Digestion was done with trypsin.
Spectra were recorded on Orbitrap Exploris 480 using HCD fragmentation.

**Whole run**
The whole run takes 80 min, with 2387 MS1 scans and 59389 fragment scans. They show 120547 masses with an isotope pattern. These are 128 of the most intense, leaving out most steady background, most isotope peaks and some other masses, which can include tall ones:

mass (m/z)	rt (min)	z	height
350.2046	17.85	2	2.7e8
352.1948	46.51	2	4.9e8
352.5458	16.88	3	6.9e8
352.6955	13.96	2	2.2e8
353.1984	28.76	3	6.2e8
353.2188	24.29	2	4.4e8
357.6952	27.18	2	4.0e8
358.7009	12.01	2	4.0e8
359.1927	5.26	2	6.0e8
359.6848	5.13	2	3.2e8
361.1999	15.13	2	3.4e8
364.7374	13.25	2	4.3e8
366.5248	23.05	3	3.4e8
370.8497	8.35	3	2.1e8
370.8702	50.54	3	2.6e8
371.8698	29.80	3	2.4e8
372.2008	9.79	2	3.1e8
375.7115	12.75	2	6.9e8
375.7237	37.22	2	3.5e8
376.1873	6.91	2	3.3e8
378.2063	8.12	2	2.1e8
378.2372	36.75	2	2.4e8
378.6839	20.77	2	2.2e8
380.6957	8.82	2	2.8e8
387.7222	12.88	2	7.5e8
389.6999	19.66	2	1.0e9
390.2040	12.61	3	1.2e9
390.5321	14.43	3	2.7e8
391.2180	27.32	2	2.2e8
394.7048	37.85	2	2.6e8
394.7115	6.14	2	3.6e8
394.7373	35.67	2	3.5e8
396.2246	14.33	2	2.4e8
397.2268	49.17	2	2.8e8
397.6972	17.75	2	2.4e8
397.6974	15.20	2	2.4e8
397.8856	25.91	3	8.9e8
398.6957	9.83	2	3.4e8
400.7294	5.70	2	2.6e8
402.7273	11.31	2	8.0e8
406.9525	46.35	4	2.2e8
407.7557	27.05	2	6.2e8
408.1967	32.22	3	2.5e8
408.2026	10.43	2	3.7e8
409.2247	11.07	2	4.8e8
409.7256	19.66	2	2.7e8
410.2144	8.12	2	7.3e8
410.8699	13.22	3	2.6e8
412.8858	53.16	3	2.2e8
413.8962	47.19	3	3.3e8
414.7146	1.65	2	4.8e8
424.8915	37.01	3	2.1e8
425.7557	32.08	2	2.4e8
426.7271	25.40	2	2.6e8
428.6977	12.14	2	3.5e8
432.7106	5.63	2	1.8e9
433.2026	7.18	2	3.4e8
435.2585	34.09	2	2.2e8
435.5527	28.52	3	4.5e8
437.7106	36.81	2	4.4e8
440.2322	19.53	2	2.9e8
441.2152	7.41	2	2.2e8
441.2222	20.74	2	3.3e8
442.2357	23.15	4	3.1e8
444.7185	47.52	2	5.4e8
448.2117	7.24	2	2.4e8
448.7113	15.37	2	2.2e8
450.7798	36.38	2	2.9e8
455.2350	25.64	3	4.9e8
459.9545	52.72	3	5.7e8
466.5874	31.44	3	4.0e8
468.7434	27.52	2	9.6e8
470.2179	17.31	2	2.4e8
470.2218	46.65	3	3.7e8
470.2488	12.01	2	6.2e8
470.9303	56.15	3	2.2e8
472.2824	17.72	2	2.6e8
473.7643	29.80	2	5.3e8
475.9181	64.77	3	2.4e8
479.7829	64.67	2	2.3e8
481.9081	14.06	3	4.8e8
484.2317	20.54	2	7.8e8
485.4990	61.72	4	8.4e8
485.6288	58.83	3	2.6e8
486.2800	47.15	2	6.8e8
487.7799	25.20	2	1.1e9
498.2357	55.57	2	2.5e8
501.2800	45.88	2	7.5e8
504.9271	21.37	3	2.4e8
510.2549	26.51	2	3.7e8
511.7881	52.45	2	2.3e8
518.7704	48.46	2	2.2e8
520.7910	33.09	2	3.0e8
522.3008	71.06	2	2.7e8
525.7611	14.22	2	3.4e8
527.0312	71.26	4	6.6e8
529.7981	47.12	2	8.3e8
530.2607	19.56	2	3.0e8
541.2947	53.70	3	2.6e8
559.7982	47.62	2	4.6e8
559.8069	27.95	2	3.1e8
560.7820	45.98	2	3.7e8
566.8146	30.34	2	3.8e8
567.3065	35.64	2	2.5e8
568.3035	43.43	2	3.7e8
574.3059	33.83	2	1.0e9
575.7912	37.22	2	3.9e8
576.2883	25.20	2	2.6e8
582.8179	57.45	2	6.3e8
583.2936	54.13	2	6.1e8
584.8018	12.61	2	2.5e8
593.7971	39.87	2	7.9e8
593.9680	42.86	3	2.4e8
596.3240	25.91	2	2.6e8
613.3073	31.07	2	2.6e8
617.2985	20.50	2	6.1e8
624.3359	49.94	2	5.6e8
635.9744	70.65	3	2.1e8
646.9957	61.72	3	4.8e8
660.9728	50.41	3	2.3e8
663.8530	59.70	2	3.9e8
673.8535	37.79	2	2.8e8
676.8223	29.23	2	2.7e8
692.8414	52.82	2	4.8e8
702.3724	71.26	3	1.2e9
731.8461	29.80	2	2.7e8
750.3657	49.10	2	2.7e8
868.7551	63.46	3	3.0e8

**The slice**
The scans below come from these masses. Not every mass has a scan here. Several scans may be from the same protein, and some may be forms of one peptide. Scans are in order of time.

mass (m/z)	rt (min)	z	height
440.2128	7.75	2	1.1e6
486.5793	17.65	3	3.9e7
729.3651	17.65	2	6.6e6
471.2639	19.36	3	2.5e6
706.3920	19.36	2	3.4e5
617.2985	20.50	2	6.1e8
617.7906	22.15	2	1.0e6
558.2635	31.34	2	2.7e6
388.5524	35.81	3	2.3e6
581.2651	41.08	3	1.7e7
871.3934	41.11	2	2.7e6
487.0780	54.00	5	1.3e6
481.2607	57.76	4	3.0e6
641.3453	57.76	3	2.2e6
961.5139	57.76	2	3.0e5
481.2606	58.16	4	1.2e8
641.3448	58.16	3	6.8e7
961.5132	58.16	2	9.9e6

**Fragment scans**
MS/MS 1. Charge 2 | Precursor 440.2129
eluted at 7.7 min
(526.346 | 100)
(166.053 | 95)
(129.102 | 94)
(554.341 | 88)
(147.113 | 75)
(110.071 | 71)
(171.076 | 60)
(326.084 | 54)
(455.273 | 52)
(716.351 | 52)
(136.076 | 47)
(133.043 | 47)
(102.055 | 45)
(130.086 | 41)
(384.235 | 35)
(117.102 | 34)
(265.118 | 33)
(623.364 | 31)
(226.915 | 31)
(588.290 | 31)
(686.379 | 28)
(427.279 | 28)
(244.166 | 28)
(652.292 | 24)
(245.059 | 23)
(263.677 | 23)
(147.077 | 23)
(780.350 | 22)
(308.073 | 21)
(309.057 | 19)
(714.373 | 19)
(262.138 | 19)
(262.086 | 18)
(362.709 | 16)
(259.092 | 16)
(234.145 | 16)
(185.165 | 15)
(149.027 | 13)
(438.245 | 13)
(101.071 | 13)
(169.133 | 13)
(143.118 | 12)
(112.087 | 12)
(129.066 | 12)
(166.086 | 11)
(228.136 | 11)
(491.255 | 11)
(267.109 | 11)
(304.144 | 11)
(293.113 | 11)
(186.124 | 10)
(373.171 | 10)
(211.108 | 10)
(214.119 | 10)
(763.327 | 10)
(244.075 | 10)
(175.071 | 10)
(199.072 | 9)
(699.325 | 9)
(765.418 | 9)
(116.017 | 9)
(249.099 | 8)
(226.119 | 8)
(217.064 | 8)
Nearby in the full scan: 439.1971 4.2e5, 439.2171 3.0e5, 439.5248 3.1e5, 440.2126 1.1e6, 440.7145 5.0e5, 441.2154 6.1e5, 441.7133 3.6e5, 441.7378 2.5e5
Leading candidate: VQRAVC(cam)M(ox)
How sure: near certain, 99%
Other possibilities: none
Identified fragments: [(166.053, "y_1"), (326.084, "y_2"), (652.292, "y_5"), (780.350, "y_6"), (228.136, "b_2"), (384.235, "b_3"), (455.273, "b_4"), (554.341, "b_5"), (714.373, "b_6"), (102.055, "y_1-CH4SO"), (262.086, "y_2-CH4SO"), (308.073, "y_2-H2O"), (588.290, "y_5-CH4SO"), (716.351, "y_6-CH4SO"), (763.327, "y_6-NH3"), (211.108, "b_2-NH3"), (438.245, "b_4-NH3"), (427.279, "a_4"), (526.346, "a_5"), (686.379, "a_6"), (101.071, "imm. Q"), (112.087, "imm. R-NH3"), (133.043, "imm. C(cam)")]

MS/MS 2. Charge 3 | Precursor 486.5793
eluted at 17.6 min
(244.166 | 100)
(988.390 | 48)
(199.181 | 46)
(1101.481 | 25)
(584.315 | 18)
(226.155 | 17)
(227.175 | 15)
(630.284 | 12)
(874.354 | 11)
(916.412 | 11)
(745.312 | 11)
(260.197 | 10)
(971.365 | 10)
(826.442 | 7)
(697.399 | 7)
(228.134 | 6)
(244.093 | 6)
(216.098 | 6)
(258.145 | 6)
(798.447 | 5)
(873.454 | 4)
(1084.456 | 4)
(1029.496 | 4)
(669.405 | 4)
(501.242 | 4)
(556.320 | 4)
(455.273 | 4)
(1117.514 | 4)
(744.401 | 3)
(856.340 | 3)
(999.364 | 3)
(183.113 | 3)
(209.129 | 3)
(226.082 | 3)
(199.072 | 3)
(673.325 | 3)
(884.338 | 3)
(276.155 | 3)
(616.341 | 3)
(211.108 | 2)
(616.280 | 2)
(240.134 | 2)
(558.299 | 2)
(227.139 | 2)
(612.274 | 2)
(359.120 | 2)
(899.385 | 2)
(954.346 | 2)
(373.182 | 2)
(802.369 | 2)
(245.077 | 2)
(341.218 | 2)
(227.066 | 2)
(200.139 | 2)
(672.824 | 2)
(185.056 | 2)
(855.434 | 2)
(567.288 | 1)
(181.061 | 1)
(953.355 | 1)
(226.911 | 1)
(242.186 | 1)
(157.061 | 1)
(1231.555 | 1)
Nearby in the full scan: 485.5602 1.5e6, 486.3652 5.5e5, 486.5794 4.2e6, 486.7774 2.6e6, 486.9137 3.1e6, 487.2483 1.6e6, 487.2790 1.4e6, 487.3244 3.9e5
Leading candidate: ILNEDEQTRDPK
How sure: near certain, 99%
Other possibilities: none
Identified fragments: [(244.166, "y_2"), (616.341, "y_5"), (744.401, "y_6"), (1117.514, "y_9"), (1231.555, "y_10"), (616.280, "y_10(2+)"), (672.824, "y_11(2+)"), (227.175, "b_2"), (341.218, "b_3"), (226.155, "y_2-H2O"), (227.139, "y_2-NH3"), (855.434, "y_7-H2O"), (199.181, "a_2"), (359.120, "internal NED"), (373.182, "internal TRD"), (501.242, "internal QTRD")]

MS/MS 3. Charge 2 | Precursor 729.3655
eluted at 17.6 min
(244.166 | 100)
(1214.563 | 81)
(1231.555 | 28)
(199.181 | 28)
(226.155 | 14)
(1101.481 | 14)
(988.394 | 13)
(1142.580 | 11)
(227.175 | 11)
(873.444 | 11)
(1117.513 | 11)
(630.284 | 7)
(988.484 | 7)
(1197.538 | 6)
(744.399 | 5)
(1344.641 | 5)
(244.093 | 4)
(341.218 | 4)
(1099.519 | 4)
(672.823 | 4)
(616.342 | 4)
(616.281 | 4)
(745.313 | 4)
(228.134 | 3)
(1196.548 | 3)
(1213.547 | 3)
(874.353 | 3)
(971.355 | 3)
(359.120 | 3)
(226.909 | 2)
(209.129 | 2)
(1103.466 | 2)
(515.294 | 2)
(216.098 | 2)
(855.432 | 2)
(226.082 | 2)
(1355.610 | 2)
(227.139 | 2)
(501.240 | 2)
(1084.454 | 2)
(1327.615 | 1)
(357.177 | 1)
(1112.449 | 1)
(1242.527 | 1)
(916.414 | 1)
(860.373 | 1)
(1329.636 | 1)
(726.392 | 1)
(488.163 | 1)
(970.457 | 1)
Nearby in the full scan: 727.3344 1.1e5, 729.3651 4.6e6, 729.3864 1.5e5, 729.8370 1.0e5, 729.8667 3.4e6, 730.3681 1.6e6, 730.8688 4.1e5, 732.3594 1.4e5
The same neutral mass as scan 2, in a different charge state and at about the same time. Shared peaks include that scan's b_3, y_2, y_5, y_6, y_9, y_10, y_10(2+) and y_11(2+).
Leading candidate: ILNEDEQTRDPK
How sure: near certain, 99%
Other possibilities: none
Identified fragments: [(244.166, "y_2"), (515.294, "y_4"), (616.342, "y_5"), (744.399, "y_6"), (873.444, "y_7"), (1117.513, "y_9"), (1231.555, "y_10"), (616.281, "y_10(2+)"), (1344.641, "y_11"), (672.823, "y_11(2+)"), (227.175, "b_2"), (341.218, "b_3"), (1214.563, "b_10"), (226.155, "y_2-H2O"), (227.139, "y_2-NH3"), (726.392, "y_6-H2O"), (855.432, "y_7-H2O"), (970.457, "y_8-H2O"), (1213.547, "y_10-H2O"), (1327.615, "y_11-NH3"), (1196.548, "b_10-H2O"), (1197.538, "b_10-NH3"), (199.181, "a_2"), (216.098, "internal NE-CO"), (226.082, "internal NE-H2O"), (228.134, "internal LN"), (244.093, "internal NE"), (357.177, "internal LNE"), (359.120, "internal NED"), (488.163, "internal NEDE"), (501.240, "internal QTRD")]

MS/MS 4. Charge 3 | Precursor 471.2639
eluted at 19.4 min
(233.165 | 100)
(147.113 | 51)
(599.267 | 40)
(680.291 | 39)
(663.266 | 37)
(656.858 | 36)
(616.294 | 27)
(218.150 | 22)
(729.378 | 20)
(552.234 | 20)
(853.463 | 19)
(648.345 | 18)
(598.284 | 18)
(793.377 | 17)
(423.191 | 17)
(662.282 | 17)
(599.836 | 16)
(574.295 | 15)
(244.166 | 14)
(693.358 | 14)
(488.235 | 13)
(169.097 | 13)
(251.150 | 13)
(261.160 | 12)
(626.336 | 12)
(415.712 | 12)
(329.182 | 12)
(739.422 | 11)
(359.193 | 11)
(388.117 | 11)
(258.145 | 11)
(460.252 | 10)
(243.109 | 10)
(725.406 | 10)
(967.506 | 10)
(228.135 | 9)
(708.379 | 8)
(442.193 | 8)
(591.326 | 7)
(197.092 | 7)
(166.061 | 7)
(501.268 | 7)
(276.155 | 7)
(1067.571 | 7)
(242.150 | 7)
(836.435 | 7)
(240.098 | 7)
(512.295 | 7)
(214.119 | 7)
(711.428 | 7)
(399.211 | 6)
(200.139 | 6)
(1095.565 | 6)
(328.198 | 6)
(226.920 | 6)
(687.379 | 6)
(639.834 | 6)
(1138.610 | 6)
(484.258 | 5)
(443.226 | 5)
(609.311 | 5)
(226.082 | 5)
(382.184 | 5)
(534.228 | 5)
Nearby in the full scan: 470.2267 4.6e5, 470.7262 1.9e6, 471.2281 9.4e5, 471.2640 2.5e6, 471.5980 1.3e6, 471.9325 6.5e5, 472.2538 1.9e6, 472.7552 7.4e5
Leading candidate: VNQRLNLNNQAK
How sure: near certain, 99%
Other possibilities: none
Identified fragments: [(147.113, "y_1"), (218.150, "y_2"), (460.252, "y_4"), (574.295, "y_5"), (687.379, "y_6"), (599.836, "y_10(2+)"), (656.858, "y_11(2+)"), (214.119, "b_2"), (725.406, "b_6"), (200.139, "y_2-H2O"), (328.198, "y_3-H2O"), (329.182, "y_3-NH3"), (443.226, "y_4-NH3"), (591.326, "y_10-NH3(2+)"), (648.345, "y_11-NH3(2+)"), (197.092, "b_2-NH3"), (708.379, "b_6-NH3"), (399.211, "internal NQR"), (512.295, "internal NQRL")]

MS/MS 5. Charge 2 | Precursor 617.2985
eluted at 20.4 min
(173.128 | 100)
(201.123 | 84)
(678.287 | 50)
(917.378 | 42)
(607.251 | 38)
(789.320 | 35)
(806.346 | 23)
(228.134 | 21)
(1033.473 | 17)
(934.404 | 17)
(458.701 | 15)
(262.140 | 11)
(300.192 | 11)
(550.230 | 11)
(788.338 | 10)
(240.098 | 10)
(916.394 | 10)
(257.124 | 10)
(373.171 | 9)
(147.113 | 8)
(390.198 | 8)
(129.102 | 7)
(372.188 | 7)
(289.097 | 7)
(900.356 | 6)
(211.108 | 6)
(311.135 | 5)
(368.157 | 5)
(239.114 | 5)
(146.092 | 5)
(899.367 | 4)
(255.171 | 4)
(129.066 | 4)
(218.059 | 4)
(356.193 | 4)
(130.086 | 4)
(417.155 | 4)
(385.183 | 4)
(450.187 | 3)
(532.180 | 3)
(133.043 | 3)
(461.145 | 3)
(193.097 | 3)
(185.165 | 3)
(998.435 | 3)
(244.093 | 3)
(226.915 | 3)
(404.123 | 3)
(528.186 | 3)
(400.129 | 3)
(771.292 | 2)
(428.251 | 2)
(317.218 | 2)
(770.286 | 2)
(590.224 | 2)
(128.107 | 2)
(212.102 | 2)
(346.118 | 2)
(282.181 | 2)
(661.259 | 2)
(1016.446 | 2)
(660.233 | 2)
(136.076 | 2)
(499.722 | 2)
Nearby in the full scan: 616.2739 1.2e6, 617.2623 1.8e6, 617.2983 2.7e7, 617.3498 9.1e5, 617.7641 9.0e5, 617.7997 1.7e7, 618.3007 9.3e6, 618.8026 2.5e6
Leading candidate: SLVQQAGC(cam)QDK
How sure: near certain, 99%
Other possibilities: none
Identified fragments: [(147.113, "y_1"), (262.140, "y_2"), (390.198, "y_3"), (550.230, "y_4"), (607.251, "y_5"), (678.287, "y_6"), (806.346, "y_7"), (934.404, "y_8"), (1033.473, "y_9"), (201.123, "b_2"), (300.192, "b_3"), (428.251, "b_4"), (129.102, "y_1-H2O"), (130.086, "y_1-NH3"), (372.188, "y_3-H2O"), (373.171, "y_3-NH3"), (590.224, "y_5-NH3"), (661.259, "y_6-NH3"), (788.338, "y_7-H2O"), (789.320, "y_7-NH3"), (916.394, "y_8-H2O"), (917.378, "y_8-NH3"), (458.701, "y_8-H2O(2+)"), (1016.446, "y_9-NH3"), (282.181, "b_3-H2O"), (173.128, "a_2"), (129.066, "internal AG"), (218.059, "internal GC(cam)"), (228.134, "internal VQ"), (244.093, "internal QD"), (257.124, "internal QQ"), (289.097, "internal C(cam)Q"), (346.118, "internal GC(cam)Q"), (356.193, "internal VQQ"), (385.183, "internal QQAG"), (404.123, "internal C(cam)QD"), (417.155, "internal QAGC(cam)"), (461.145, "internal GC(cam)QD"), (133.043, "imm. C(cam)")]

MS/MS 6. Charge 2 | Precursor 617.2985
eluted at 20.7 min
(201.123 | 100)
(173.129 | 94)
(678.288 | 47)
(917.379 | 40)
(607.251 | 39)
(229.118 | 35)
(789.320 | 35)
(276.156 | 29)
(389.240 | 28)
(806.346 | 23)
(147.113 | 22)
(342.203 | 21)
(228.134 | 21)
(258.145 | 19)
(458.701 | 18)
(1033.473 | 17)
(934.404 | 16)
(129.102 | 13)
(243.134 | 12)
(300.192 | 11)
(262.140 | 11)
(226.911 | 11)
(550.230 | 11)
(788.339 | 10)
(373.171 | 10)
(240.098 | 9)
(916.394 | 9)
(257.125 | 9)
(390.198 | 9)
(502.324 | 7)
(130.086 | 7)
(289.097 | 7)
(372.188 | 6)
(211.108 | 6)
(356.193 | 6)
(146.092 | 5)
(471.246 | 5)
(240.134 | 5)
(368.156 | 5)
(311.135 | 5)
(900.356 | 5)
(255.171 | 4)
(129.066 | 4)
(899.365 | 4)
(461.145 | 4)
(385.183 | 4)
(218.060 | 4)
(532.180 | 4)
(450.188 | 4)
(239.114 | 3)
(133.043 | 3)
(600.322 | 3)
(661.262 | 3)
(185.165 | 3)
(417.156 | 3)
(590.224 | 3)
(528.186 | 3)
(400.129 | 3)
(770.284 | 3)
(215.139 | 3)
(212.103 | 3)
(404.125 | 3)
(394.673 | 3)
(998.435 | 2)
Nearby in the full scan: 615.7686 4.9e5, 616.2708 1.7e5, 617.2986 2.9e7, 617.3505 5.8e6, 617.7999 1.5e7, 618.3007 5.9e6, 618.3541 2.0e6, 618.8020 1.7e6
The same precursor as scan 5 and at about the same time. Shared peaks include that scan's y_2, y_3, y_4, y_5, y_6, y_7, y_8 and y_9.
Leading candidate: SLVQQAGC(cam)QDK
How sure: near certain, 99%
Other possibilities: none
Identified fragments: [(147.113, "y_1"), (262.140, "y_2"), (390.198, "y_3"), (550.230, "y_4"), (607.251, "y_5"), (678.288, "y_6"), (806.346, "y_7"), (934.404, "y_8"), (1033.473, "y_9"), (201.123, "b_2"), (300.192, "b_3"), (129.102, "y_1-H2O"), (130.086, "y_1-NH3"), (372.188, "y_3-H2O"), (373.171, "y_3-NH3"), (590.224, "y_5-NH3"), (661.262, "y_6-NH3"), (788.339, "y_7-H2O"), (789.320, "y_7-NH3"), (394.673, "y_7-H2O(2+)"), (916.394, "y_8-H2O"), (917.379, "y_8-NH3"), (458.701, "y_8-H2O(2+)"), (173.129, "a_2"), (129.066, "internal AG"), (218.060, "internal GC(cam)"), (228.134, "internal VQ"), (257.125, "internal QQ"), (289.097, "internal C(cam)Q"), (356.193, "internal VQQ"), (385.183, "internal QQAG"), (404.125, "internal C(cam)QD"), (417.156, "internal QAGC(cam)"), (461.145, "internal GC(cam)QD"), (133.043, "imm. C(cam)")]

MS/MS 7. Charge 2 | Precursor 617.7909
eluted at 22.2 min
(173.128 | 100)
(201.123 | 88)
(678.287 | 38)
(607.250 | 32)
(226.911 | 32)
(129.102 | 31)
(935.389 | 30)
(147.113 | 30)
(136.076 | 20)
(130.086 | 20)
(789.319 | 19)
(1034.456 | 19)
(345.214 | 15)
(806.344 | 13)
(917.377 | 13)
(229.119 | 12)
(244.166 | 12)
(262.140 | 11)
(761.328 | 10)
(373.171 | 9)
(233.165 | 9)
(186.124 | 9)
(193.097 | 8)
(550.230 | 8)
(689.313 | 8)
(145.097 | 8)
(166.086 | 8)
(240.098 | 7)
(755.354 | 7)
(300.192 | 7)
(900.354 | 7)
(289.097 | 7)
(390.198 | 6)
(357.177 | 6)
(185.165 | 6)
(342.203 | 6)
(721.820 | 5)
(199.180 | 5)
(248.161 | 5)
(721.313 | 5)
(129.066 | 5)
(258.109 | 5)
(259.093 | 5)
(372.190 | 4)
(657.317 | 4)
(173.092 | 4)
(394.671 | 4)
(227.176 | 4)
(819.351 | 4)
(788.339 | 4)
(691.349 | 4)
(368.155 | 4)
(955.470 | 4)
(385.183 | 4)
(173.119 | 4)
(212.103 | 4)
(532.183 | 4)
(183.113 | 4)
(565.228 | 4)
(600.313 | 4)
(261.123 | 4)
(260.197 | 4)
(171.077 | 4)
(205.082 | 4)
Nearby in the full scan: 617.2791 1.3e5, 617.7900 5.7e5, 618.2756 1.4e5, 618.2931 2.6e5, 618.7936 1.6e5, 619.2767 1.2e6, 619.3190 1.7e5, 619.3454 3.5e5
Against scan 5, this peptide measures about 0.98 Da heavier. Shared peaks include that scan's b_3, y_1, y_2, y_3, y_4, y_5, y_6 and y_7. Moved by the same mass: scan 5's y_8 to 935.389, y_9 to 1034.456.
Leading candidate: SLVQ(deam)QAGC(cam)QDK
How sure: near certain, 99%
Other possibilities: none
Identified fragments: [(147.113, "y_1"), (262.140, "y_2"), (390.198, "y_3"), (550.230, "y_4"), (607.250, "y_5"), (678.287, "y_6"), (806.344, "y_7"), (935.389, "y_8"), (1034.456, "y_9"), (201.123, "b_2"), (300.192, "b_3"), (129.102, "y_1-H2O"), (130.086, "y_1-NH3"), (372.190, "y_3-H2O"), (373.171, "y_3-NH3"), (788.339, "y_7-H2O"), (789.319, "y_7-NH3"), (394.671, "y_7-H2O(2+)"), (917.377, "y_8-H2O"), (183.113, "b_2-H2O"), (173.128, "a_2"), (129.066, "internal AG"), (229.119, "internal VQ(deam)"), (258.109, "internal Q(deam)Q"), (289.097, "internal C(cam)Q"), (342.203, "internal LVQ(deam)"), (357.177, "internal VQ(deam)Q")]

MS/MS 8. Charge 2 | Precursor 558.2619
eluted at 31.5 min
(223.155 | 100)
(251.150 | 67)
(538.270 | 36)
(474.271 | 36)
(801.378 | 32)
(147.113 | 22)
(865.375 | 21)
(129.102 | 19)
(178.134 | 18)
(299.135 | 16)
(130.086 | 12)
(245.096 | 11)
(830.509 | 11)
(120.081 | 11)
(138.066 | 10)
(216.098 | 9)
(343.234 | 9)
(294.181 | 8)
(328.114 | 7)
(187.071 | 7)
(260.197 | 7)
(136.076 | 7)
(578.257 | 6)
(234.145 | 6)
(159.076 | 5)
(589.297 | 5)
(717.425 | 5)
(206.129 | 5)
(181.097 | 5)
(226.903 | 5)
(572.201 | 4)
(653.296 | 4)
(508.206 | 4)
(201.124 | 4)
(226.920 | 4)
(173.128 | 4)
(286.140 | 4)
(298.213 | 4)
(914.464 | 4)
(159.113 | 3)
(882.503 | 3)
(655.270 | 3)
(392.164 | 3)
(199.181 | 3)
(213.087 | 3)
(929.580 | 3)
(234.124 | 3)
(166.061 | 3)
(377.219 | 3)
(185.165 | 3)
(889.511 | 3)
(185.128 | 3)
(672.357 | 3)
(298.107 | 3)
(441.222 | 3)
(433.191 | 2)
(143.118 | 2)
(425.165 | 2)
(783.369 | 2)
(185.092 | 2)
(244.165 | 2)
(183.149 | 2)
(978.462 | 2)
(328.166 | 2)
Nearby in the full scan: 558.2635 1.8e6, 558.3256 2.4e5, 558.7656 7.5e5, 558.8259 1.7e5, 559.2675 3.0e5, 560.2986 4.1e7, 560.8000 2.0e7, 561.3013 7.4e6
Leading candidate: HLPN(deam)DPM(ox)FK
How sure: very likely, 95%
Other possibilities: none
Identified fragments: [(147.113, "y_1"), (294.181, "y_2"), (538.270, "y_4"), (653.296, "y_5"), (865.375, "y_7"), (433.191, "y_7(2+)"), (978.462, "y_8"), (251.150, "b_2"), (578.257, "b_5"), (129.102, "y_1-H2O"), (130.086, "y_1-NH3"), (377.219, "y_3-CH4SO"), (474.271, "y_4-CH4SO"), (589.297, "y_5-CH4SO"), (801.378, "y_7-CH4SO"), (914.464, "y_8-CH4SO"), (223.155, "a_2"), (185.092, "internal PN(deam)-CO"), (213.087, "internal PN(deam)"), (245.096, "internal PM(ox)"), (328.114, "internal PN(deam)D"), (392.164, "internal PM(ox)F"), (425.165, "internal PN(deam)DP"), (572.201, "internal PN(deam)DPM(ox)"), (120.081, "imm. F")]

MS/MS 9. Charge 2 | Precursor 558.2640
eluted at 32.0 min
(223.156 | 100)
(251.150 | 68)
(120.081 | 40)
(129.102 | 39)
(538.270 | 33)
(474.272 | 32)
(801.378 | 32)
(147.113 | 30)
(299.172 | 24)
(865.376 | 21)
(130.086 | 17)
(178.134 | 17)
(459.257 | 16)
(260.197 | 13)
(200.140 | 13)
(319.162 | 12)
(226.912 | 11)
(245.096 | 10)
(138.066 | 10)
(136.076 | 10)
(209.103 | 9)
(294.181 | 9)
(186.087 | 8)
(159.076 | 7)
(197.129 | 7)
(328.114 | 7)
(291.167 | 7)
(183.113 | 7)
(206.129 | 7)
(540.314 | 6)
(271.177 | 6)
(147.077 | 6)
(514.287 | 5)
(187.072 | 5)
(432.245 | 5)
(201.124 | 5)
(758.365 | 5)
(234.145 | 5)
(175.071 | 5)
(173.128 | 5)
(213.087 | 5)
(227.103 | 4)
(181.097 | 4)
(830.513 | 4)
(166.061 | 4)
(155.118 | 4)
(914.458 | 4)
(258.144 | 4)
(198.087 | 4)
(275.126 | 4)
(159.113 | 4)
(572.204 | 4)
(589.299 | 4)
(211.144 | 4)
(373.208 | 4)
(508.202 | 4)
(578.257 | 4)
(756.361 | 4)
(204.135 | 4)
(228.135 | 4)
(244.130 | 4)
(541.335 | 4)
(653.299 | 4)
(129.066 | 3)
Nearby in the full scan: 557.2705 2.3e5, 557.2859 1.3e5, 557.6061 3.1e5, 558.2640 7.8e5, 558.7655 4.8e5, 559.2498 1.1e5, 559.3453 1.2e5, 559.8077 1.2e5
Same precursor as scan 8. Shared peaks include that scan's b_2, b_5, y_1, y_2, y_4, y_5 and y_7.
Leading candidate: HLPN(deam)DPM(ox)FK
How sure: very likely, 95%
Other possibilities: none
Identified fragments: [(147.113, "y_1"), (294.181, "y_2"), (538.270, "y_4"), (653.299, "y_5"), (865.376, "y_7"), (251.150, "b_2"), (578.257, "b_5"), (129.102, "y_1-H2O"), (130.086, "y_1-NH3"), (474.272, "y_4-CH4SO"), (589.299, "y_5-CH4SO"), (801.378, "y_7-CH4SO"), (914.458, "y_8-CH4SO"), (223.156, "a_2"), (211.144, "internal LP"), (213.087, "internal PN(deam)"), (245.096, "internal PM(ox)"), (328.114, "internal PN(deam)D"), (572.204, "internal PN(deam)DPM(ox)"), (120.081, "imm. F")]

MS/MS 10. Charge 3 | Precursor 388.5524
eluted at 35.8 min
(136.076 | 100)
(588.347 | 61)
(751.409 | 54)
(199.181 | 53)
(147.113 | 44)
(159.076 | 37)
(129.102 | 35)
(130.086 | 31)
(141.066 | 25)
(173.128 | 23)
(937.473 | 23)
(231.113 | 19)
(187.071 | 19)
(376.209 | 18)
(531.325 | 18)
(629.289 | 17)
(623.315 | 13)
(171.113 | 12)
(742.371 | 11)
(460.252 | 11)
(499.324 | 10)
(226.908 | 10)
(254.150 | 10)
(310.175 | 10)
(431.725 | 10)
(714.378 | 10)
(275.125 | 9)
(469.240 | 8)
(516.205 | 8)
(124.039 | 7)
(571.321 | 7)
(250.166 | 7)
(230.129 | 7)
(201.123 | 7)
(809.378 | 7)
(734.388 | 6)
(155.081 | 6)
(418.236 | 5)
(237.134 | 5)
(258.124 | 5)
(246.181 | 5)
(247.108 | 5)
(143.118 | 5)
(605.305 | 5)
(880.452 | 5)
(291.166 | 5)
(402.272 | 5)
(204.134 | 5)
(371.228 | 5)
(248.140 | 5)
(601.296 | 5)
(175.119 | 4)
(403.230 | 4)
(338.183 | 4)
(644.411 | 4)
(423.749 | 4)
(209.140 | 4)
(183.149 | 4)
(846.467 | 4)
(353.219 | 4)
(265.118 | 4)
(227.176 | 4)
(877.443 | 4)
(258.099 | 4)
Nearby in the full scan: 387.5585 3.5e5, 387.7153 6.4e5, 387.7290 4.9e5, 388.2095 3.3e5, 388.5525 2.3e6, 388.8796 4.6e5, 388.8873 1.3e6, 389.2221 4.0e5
Leading candidate: LIGEYGLRN(deam)K
How sure: near certain, 99%
Other possibilities: none
Identified fragments: [(147.113, "y_1"), (418.236, "y_3"), (531.325, "y_4"), (588.347, "y_5"), (751.409, "y_6"), (376.209, "y_6(2+)"), (880.452, "y_7"), (937.473, "y_8"), (469.240, "y_8(2+)"), (227.176, "b_2"), (129.102, "y_1-H2O"), (130.086, "y_1-NH3"), (571.321, "y_5-NH3"), (734.388, "y_6-NH3"), (431.725, "y_7-H2O(2+)"), (199.181, "a_2"), (143.118, "internal IG-CO"), (159.076, "internal GE-CO"), (171.113, "internal IG"), (187.071, "internal GE"), (136.076, "imm. Y")]

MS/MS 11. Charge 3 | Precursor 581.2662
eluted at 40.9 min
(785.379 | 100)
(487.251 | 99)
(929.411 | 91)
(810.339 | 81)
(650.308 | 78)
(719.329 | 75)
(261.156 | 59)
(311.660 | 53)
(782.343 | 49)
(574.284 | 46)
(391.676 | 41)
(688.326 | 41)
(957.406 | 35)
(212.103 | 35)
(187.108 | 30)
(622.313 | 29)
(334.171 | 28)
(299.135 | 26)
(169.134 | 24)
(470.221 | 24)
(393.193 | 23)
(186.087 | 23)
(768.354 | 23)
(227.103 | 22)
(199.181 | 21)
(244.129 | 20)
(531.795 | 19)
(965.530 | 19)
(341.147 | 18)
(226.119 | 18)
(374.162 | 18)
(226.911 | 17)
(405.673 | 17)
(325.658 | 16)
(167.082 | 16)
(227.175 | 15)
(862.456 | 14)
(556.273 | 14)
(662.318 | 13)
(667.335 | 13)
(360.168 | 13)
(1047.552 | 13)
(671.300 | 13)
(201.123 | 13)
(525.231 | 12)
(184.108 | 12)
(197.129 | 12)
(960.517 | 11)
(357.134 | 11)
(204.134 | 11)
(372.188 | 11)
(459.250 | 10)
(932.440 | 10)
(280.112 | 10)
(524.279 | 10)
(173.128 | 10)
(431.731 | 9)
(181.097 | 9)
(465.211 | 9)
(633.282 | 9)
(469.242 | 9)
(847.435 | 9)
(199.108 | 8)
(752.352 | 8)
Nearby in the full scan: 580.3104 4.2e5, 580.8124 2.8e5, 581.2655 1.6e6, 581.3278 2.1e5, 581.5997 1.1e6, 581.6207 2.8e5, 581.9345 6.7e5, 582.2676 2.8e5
Leading candidate: C(cam)GRLYC(cam)FPNSPENK
How sure: near certain, 99%
Other possibilities: none
Identified fragments: [(261.156, "y_2"), (574.284, "y_5"), (688.326, "y_6"), (785.379, "y_7"), (393.193, "y_7(2+)"), (932.440, "y_8"), (374.162, "b_3"), (244.129, "b_4(2+)"), (650.308, "b_5"), (325.658, "b_5(2+)"), (810.339, "b_6"), (405.673, "b_6(2+)"), (957.406, "b_7"), (372.188, "y_3-H2O"), (469.242, "y_4-H2O"), (556.273, "y_5-H2O"), (671.300, "y_6-NH3"), (768.354, "y_7-NH3"), (357.134, "b_3-NH3"), (470.221, "b_4-NH3"), (633.282, "b_5-NH3"), (622.313, "a_5"), (782.343, "a_6"), (929.411, "a_7"), (184.108, "internal PN-CO"), (199.108, "internal PE-CO"), (212.103, "internal PN"), (227.103, "internal PE"), (299.135, "internal PNS"), (341.147, "internal PEN"), (525.231, "internal PNSPE")]

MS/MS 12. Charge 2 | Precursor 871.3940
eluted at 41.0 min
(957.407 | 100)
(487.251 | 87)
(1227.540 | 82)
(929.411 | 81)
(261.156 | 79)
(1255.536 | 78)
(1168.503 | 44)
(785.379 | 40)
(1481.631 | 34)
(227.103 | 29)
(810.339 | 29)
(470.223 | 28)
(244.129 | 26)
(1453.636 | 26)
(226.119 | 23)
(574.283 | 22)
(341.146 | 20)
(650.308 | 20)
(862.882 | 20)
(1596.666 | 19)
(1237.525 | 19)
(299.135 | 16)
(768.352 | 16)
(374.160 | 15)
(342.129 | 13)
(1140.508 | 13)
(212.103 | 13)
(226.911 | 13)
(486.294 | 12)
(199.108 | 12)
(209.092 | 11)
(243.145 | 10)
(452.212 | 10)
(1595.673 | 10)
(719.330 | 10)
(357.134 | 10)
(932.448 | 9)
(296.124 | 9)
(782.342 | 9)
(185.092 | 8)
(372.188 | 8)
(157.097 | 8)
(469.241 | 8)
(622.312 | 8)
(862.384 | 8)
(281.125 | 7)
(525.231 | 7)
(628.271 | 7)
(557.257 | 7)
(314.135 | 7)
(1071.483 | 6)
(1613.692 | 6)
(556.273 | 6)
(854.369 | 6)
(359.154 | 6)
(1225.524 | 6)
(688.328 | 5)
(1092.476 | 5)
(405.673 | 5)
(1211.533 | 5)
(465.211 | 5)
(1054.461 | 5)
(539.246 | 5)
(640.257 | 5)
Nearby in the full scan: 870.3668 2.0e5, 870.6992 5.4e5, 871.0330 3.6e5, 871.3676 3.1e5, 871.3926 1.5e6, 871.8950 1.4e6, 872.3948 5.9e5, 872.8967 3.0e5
Leading candidate: C(cam)GRYLC(cam)FPNSPENK
How sure: toss-up, 40%
Other possibilities: C(cam)GRLYC(cam)FPNSPENK, long shot, 35%
Two adjacent residues could be the other way round.
Identified fragments for the leading candidate: [(261.156, "y_2"), (487.251, "y_4"), (574.283, "y_5"), (688.328, "y_6"), (785.379, "y_7"), (932.448, "y_8"), (1092.476, "y_9"), (374.160, "b_3"), (650.308, "b_5"), (810.339, "b_6"), (957.407, "b_7"), (1054.461, "b_8"), (1168.503, "b_9"), (1255.536, "b_10"), (628.271, "b_10(2+)"), (1481.631, "b_12"), (1595.673, "b_13"), (243.145, "y_2-H2O"), (244.129, "y_2-NH3"), (372.188, "y_3-H2O"), (469.241, "y_4-H2O"), (470.223, "y_4-NH3"), (556.273, "y_5-H2O"), (557.257, "y_5-NH3"), (768.352, "y_7-NH3"), (357.134, "b_3-NH3"), (1237.525, "b_10-H2O"), (622.312, "a_5"), (782.342, "a_6"), (929.411, "a_7"), (1140.508, "a_9"), (1227.540, "a_10"), (1453.636, "a_12"), (862.384, "precursor-H2O(2+)"), (862.882, "precursor-NH3(2+)"), (157.097, "internal SP-CO"), (185.092, "internal SP"), (199.108, "internal PE-CO"), (209.092, "internal PE-H2O"), (212.103, "internal PN"), (227.103, "internal PE"), (281.125, "internal PNS-H2O"), (296.124, "internal SPE-H2O"), (299.135, "internal PNS"), (314.135, "internal SPE"), (341.146, "internal PEN"), (525.231, "internal PNSPE")]

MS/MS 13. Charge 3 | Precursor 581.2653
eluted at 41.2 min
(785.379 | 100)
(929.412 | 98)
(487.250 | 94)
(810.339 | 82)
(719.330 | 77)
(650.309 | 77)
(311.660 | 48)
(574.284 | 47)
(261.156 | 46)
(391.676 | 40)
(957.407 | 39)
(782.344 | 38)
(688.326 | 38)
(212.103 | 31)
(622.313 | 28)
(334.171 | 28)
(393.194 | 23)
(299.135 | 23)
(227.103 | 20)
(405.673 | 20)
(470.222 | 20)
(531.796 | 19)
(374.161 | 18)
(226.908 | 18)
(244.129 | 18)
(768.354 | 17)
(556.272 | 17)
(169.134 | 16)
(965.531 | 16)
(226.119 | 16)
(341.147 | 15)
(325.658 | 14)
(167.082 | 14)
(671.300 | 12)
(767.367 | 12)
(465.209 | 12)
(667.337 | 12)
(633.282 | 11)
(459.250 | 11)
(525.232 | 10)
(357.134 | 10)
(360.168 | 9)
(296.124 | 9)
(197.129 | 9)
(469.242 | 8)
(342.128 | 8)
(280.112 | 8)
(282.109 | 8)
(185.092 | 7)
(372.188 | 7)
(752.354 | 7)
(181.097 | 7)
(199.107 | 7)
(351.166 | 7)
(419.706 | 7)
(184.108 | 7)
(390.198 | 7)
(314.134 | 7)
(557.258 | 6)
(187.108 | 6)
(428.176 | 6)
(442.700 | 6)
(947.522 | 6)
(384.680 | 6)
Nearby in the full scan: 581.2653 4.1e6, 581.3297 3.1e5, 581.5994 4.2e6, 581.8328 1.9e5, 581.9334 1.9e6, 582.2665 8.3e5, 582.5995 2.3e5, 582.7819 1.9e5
The same precursor as scan 11 and at about the same time. The peaks in common include scan 11's b_6, b_6(2+), b_7, y_2, y_5, y_6, y_7 and y_7(2+).
Leading candidate: C(cam)GRLYC(cam)FPNSPENK
How sure: near certain, 99%
Other possibilities: none
Identified fragments: [(261.156, "y_2"), (390.198, "y_3"), (574.284, "y_5"), (688.326, "y_6"), (785.379, "y_7"), (393.194, "y_7(2+)"), (374.161, "b_3"), (244.129, "b_4(2+)"), (650.309, "b_5"), (325.658, "b_5(2+)"), (810.339, "b_6"), (405.673, "b_6(2+)"), (957.407, "b_7"), (372.188, "y_3-H2O"), (469.242, "y_4-H2O"), (556.272, "y_5-H2O"), (557.258, "y_5-NH3"), (671.300, "y_6-NH3"), (767.367, "y_7-H2O"), (768.354, "y_7-NH3"), (384.680, "y_7-NH3(2+)"), (357.134, "b_3-NH3"), (470.222, "b_4-NH3"), (633.282, "b_5-NH3"), (622.313, "a_5"), (782.344, "a_6"), (929.412, "a_7"), (167.082, "internal SP-H2O"), (184.108, "internal PN-CO"), (185.092, "internal SP"), (199.107, "internal PE-CO"), (212.103, "internal PN"), (227.103, "internal PE"), (296.124, "internal SPE-H2O"), (299.135, "internal PNS"), (314.134, "internal SPE"), (341.147, "internal PEN"), (428.176, "internal NSPE"), (525.232, "internal PNSPE")]

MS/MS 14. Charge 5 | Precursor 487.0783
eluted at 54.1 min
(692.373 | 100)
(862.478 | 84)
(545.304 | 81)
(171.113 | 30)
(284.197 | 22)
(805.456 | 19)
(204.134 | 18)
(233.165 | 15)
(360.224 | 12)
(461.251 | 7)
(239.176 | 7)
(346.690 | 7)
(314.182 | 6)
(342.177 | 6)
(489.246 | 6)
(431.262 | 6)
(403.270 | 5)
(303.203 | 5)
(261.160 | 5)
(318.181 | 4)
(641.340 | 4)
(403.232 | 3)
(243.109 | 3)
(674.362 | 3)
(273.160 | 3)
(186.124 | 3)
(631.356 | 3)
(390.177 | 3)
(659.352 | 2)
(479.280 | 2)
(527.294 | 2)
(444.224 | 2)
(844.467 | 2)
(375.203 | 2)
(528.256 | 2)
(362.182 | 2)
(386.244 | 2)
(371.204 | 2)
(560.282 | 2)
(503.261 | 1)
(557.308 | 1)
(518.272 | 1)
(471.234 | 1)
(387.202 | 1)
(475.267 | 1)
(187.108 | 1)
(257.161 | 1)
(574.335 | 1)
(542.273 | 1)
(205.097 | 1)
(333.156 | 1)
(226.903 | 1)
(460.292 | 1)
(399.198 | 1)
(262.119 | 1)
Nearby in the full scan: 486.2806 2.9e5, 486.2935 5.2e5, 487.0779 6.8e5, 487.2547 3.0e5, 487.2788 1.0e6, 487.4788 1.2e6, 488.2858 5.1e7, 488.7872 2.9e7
Leading candidate: IGLFGGAGVGKTVLIM(ox)ELIN(deam)NVAK
How sure: long shot, 30%
Other possibilities: IGLFGGAGVGKTVLIM(ox)ELINNVAK selected as M+1, long shot, 20%; IGLFGGAGVGKTVLIM(ox)ELINN(deam)VAK, long shot, 5%
The extra dalton could be deamidation or an isotope peak.
Identified fragments for the leading candidate: [(171.113, "b_2"), (284.197, "b_3"), (431.262, "b_4"), (545.304, "b_6"), (479.280, "b_11(2+)"), (527.294, "b_6-H2O"), (403.270, "a_4"), (243.109, "internal GGAG"), (262.119, "internal FGG"), (318.181, "internal GLF"), (333.156, "internal FGGA"), (375.203, "internal GLFG")]

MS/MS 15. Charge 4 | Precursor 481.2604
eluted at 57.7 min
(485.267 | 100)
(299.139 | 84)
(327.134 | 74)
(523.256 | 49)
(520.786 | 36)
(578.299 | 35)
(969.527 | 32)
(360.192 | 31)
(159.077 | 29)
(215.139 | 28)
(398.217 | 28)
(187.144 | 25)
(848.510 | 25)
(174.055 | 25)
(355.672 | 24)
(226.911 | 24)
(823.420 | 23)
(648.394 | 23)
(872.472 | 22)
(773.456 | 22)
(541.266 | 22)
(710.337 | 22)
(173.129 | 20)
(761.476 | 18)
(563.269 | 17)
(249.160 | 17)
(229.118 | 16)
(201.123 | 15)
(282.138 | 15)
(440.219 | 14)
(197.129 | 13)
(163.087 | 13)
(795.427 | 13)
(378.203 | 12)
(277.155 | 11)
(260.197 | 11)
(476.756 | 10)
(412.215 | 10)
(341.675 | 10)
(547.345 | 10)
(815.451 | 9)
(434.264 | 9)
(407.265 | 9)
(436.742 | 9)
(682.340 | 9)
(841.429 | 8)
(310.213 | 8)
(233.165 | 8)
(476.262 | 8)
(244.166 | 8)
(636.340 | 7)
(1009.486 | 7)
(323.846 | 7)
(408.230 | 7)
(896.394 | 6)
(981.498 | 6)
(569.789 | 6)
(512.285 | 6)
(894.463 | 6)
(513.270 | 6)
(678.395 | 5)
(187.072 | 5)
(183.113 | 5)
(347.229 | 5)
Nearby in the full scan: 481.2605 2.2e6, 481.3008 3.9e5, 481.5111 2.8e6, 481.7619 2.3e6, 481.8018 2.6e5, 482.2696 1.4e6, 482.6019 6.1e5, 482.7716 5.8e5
Leading candidate: YYITIIDAPGHRDFIK
How sure: near certain, 99%
Other possibilities: none
Identified fragments: [(260.197, "y_2"), (407.265, "y_3"), (678.395, "y_5"), (815.451, "y_6"), (408.230, "y_6(2+)"), (872.472, "y_7"), (436.742, "y_7(2+)"), (969.527, "y_8"), (485.267, "y_8(2+)"), (323.846, "y_8(3+)"), (520.786, "y_9(2+)"), (578.299, "y_10(2+)"), (327.134, "b_2"), (440.219, "b_3"), (541.266, "b_4"), (476.262, "y_8-H2O(2+)"), (569.789, "y_10-NH3(2+)"), (523.256, "b_4-H2O"), (636.340, "b_5-H2O"), (299.139, "a_2"), (513.270, "a_4"), (476.756, "precursor-H2O(4+)"), (159.077, "internal DA-CO"), (187.072, "internal DA"), (187.144, "internal IT-CO"), (197.129, "internal IT-H2O"), (201.123, "internal ID-CO"), (215.139, "internal IT"), (229.118, "internal ID"), (249.160, "internal YI-CO"), (277.155, "internal YI"), (360.192, "internal YIT-H2O"), (378.203, "internal YIT"), (563.269, "internal PGHRD"), (710.337, "internal PGHRDF")]

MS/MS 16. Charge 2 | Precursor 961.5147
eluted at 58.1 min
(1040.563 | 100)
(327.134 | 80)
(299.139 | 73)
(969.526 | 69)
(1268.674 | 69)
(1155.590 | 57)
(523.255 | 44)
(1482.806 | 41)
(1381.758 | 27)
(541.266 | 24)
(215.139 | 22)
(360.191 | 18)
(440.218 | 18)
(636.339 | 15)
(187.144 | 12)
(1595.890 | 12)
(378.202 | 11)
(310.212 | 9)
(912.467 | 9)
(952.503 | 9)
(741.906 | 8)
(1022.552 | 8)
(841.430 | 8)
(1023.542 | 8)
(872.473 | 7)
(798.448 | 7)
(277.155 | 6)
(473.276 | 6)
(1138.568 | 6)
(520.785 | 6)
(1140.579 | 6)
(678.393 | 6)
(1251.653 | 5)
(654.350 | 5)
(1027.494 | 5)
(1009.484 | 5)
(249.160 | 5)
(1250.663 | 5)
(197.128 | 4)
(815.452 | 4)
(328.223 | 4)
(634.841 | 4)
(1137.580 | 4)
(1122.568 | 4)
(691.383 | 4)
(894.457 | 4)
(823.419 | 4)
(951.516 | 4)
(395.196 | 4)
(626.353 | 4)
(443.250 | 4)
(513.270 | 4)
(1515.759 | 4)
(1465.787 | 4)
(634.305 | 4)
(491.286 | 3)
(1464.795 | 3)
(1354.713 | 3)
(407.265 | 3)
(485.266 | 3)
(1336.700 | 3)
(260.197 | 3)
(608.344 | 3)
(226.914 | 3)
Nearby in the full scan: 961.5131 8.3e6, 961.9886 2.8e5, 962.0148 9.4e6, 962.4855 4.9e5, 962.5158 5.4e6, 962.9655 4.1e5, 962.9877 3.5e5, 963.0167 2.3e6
Same neutral mass as scan 15, in a different charge state and at about the same time. Shared peaks include scan 15's y_2, y_3, y_5, y_6, y_7, y_8, y_8(2+) and y_9(2+).
Leading candidate: YYITIIDAPGHRDFIK
How sure: near certain, 99%
Other possibilities: none
Identified fragments: [(260.197, "y_2"), (407.265, "y_3"), (678.393, "y_5"), (815.452, "y_6"), (872.473, "y_7"), (969.526, "y_8"), (485.266, "y_8(2+)"), (1040.563, "y_9"), (520.785, "y_9(2+)"), (1155.590, "y_10"), (1268.674, "y_11"), (634.841, "y_11(2+)"), (1381.758, "y_12"), (691.383, "y_12(2+)"), (1482.806, "y_13"), (741.906, "y_13(2+)"), (1595.890, "y_14"), (798.448, "y_14(2+)"), (327.134, "b_2"), (440.218, "b_3"), (541.266, "b_4"), (654.350, "b_5"), (1515.759, "b_13"), (951.516, "y_8-H2O"), (1022.552, "y_9-H2O"), (1023.542, "y_9-NH3"), (1137.580, "y_10-H2O"), (1138.568, "y_10-NH3"), (1250.663, "y_11-H2O"), (1251.653, "y_11-NH3"), (1464.795, "y_13-H2O"), (1465.787, "y_13-NH3"), (523.255, "b_4-H2O"), (636.339, "b_5-H2O"), (299.139, "a_2"), (513.270, "a_4"), (626.353, "a_5"), (952.503, "precursor-H2O(2+)"), (187.144, "internal IT-CO"), (197.128, "internal IT-H2O"), (215.139, "internal IT"), (249.160, "internal YI-CO"), (277.155, "internal YI"), (310.212, "internal ITI-H2O"), (328.223, "internal ITI"), (360.191, "internal YIT-H2O"), (378.202, "internal YIT"), (443.250, "internal TIID"), (491.286, "internal YITI")]

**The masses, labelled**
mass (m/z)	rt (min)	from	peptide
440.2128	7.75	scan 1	VQRAVC(cam)M(ox)
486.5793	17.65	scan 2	ILNEDEQTRDPK
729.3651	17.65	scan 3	ILNEDEQTRDPK
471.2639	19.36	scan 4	VNQRLNLNNQAK
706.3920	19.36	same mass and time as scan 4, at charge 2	VNQRLNLNNQAK
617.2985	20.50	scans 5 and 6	SLVQQAGC(cam)QDK
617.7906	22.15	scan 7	SLVQ(deam)QAGC(cam)QDK
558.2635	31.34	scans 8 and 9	HLPN(deam)DPM(ox)FK
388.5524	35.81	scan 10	LIGEYGLRN(deam)K
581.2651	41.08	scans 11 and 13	C(cam)GRLYC(cam)FPNSPENK
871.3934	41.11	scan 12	C(cam)GRYLC(cam)FPNSPENK (only a guess)
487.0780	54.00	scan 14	IGLFGGAGVGKTVLIM(ox)ELIN(deam)NVAK (only a guess)
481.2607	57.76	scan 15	YYITIIDAPGHRDFIK
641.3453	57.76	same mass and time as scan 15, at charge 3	YYITIIDAPGHRDFIK
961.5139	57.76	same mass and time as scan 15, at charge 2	YYITIIDAPGHRDFIK
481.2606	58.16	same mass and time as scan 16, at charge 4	YYITIIDAPGHRDFIK
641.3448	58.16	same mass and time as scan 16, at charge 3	YYITIIDAPGHRDFIK
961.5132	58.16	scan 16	YYITIIDAPGHRDFIK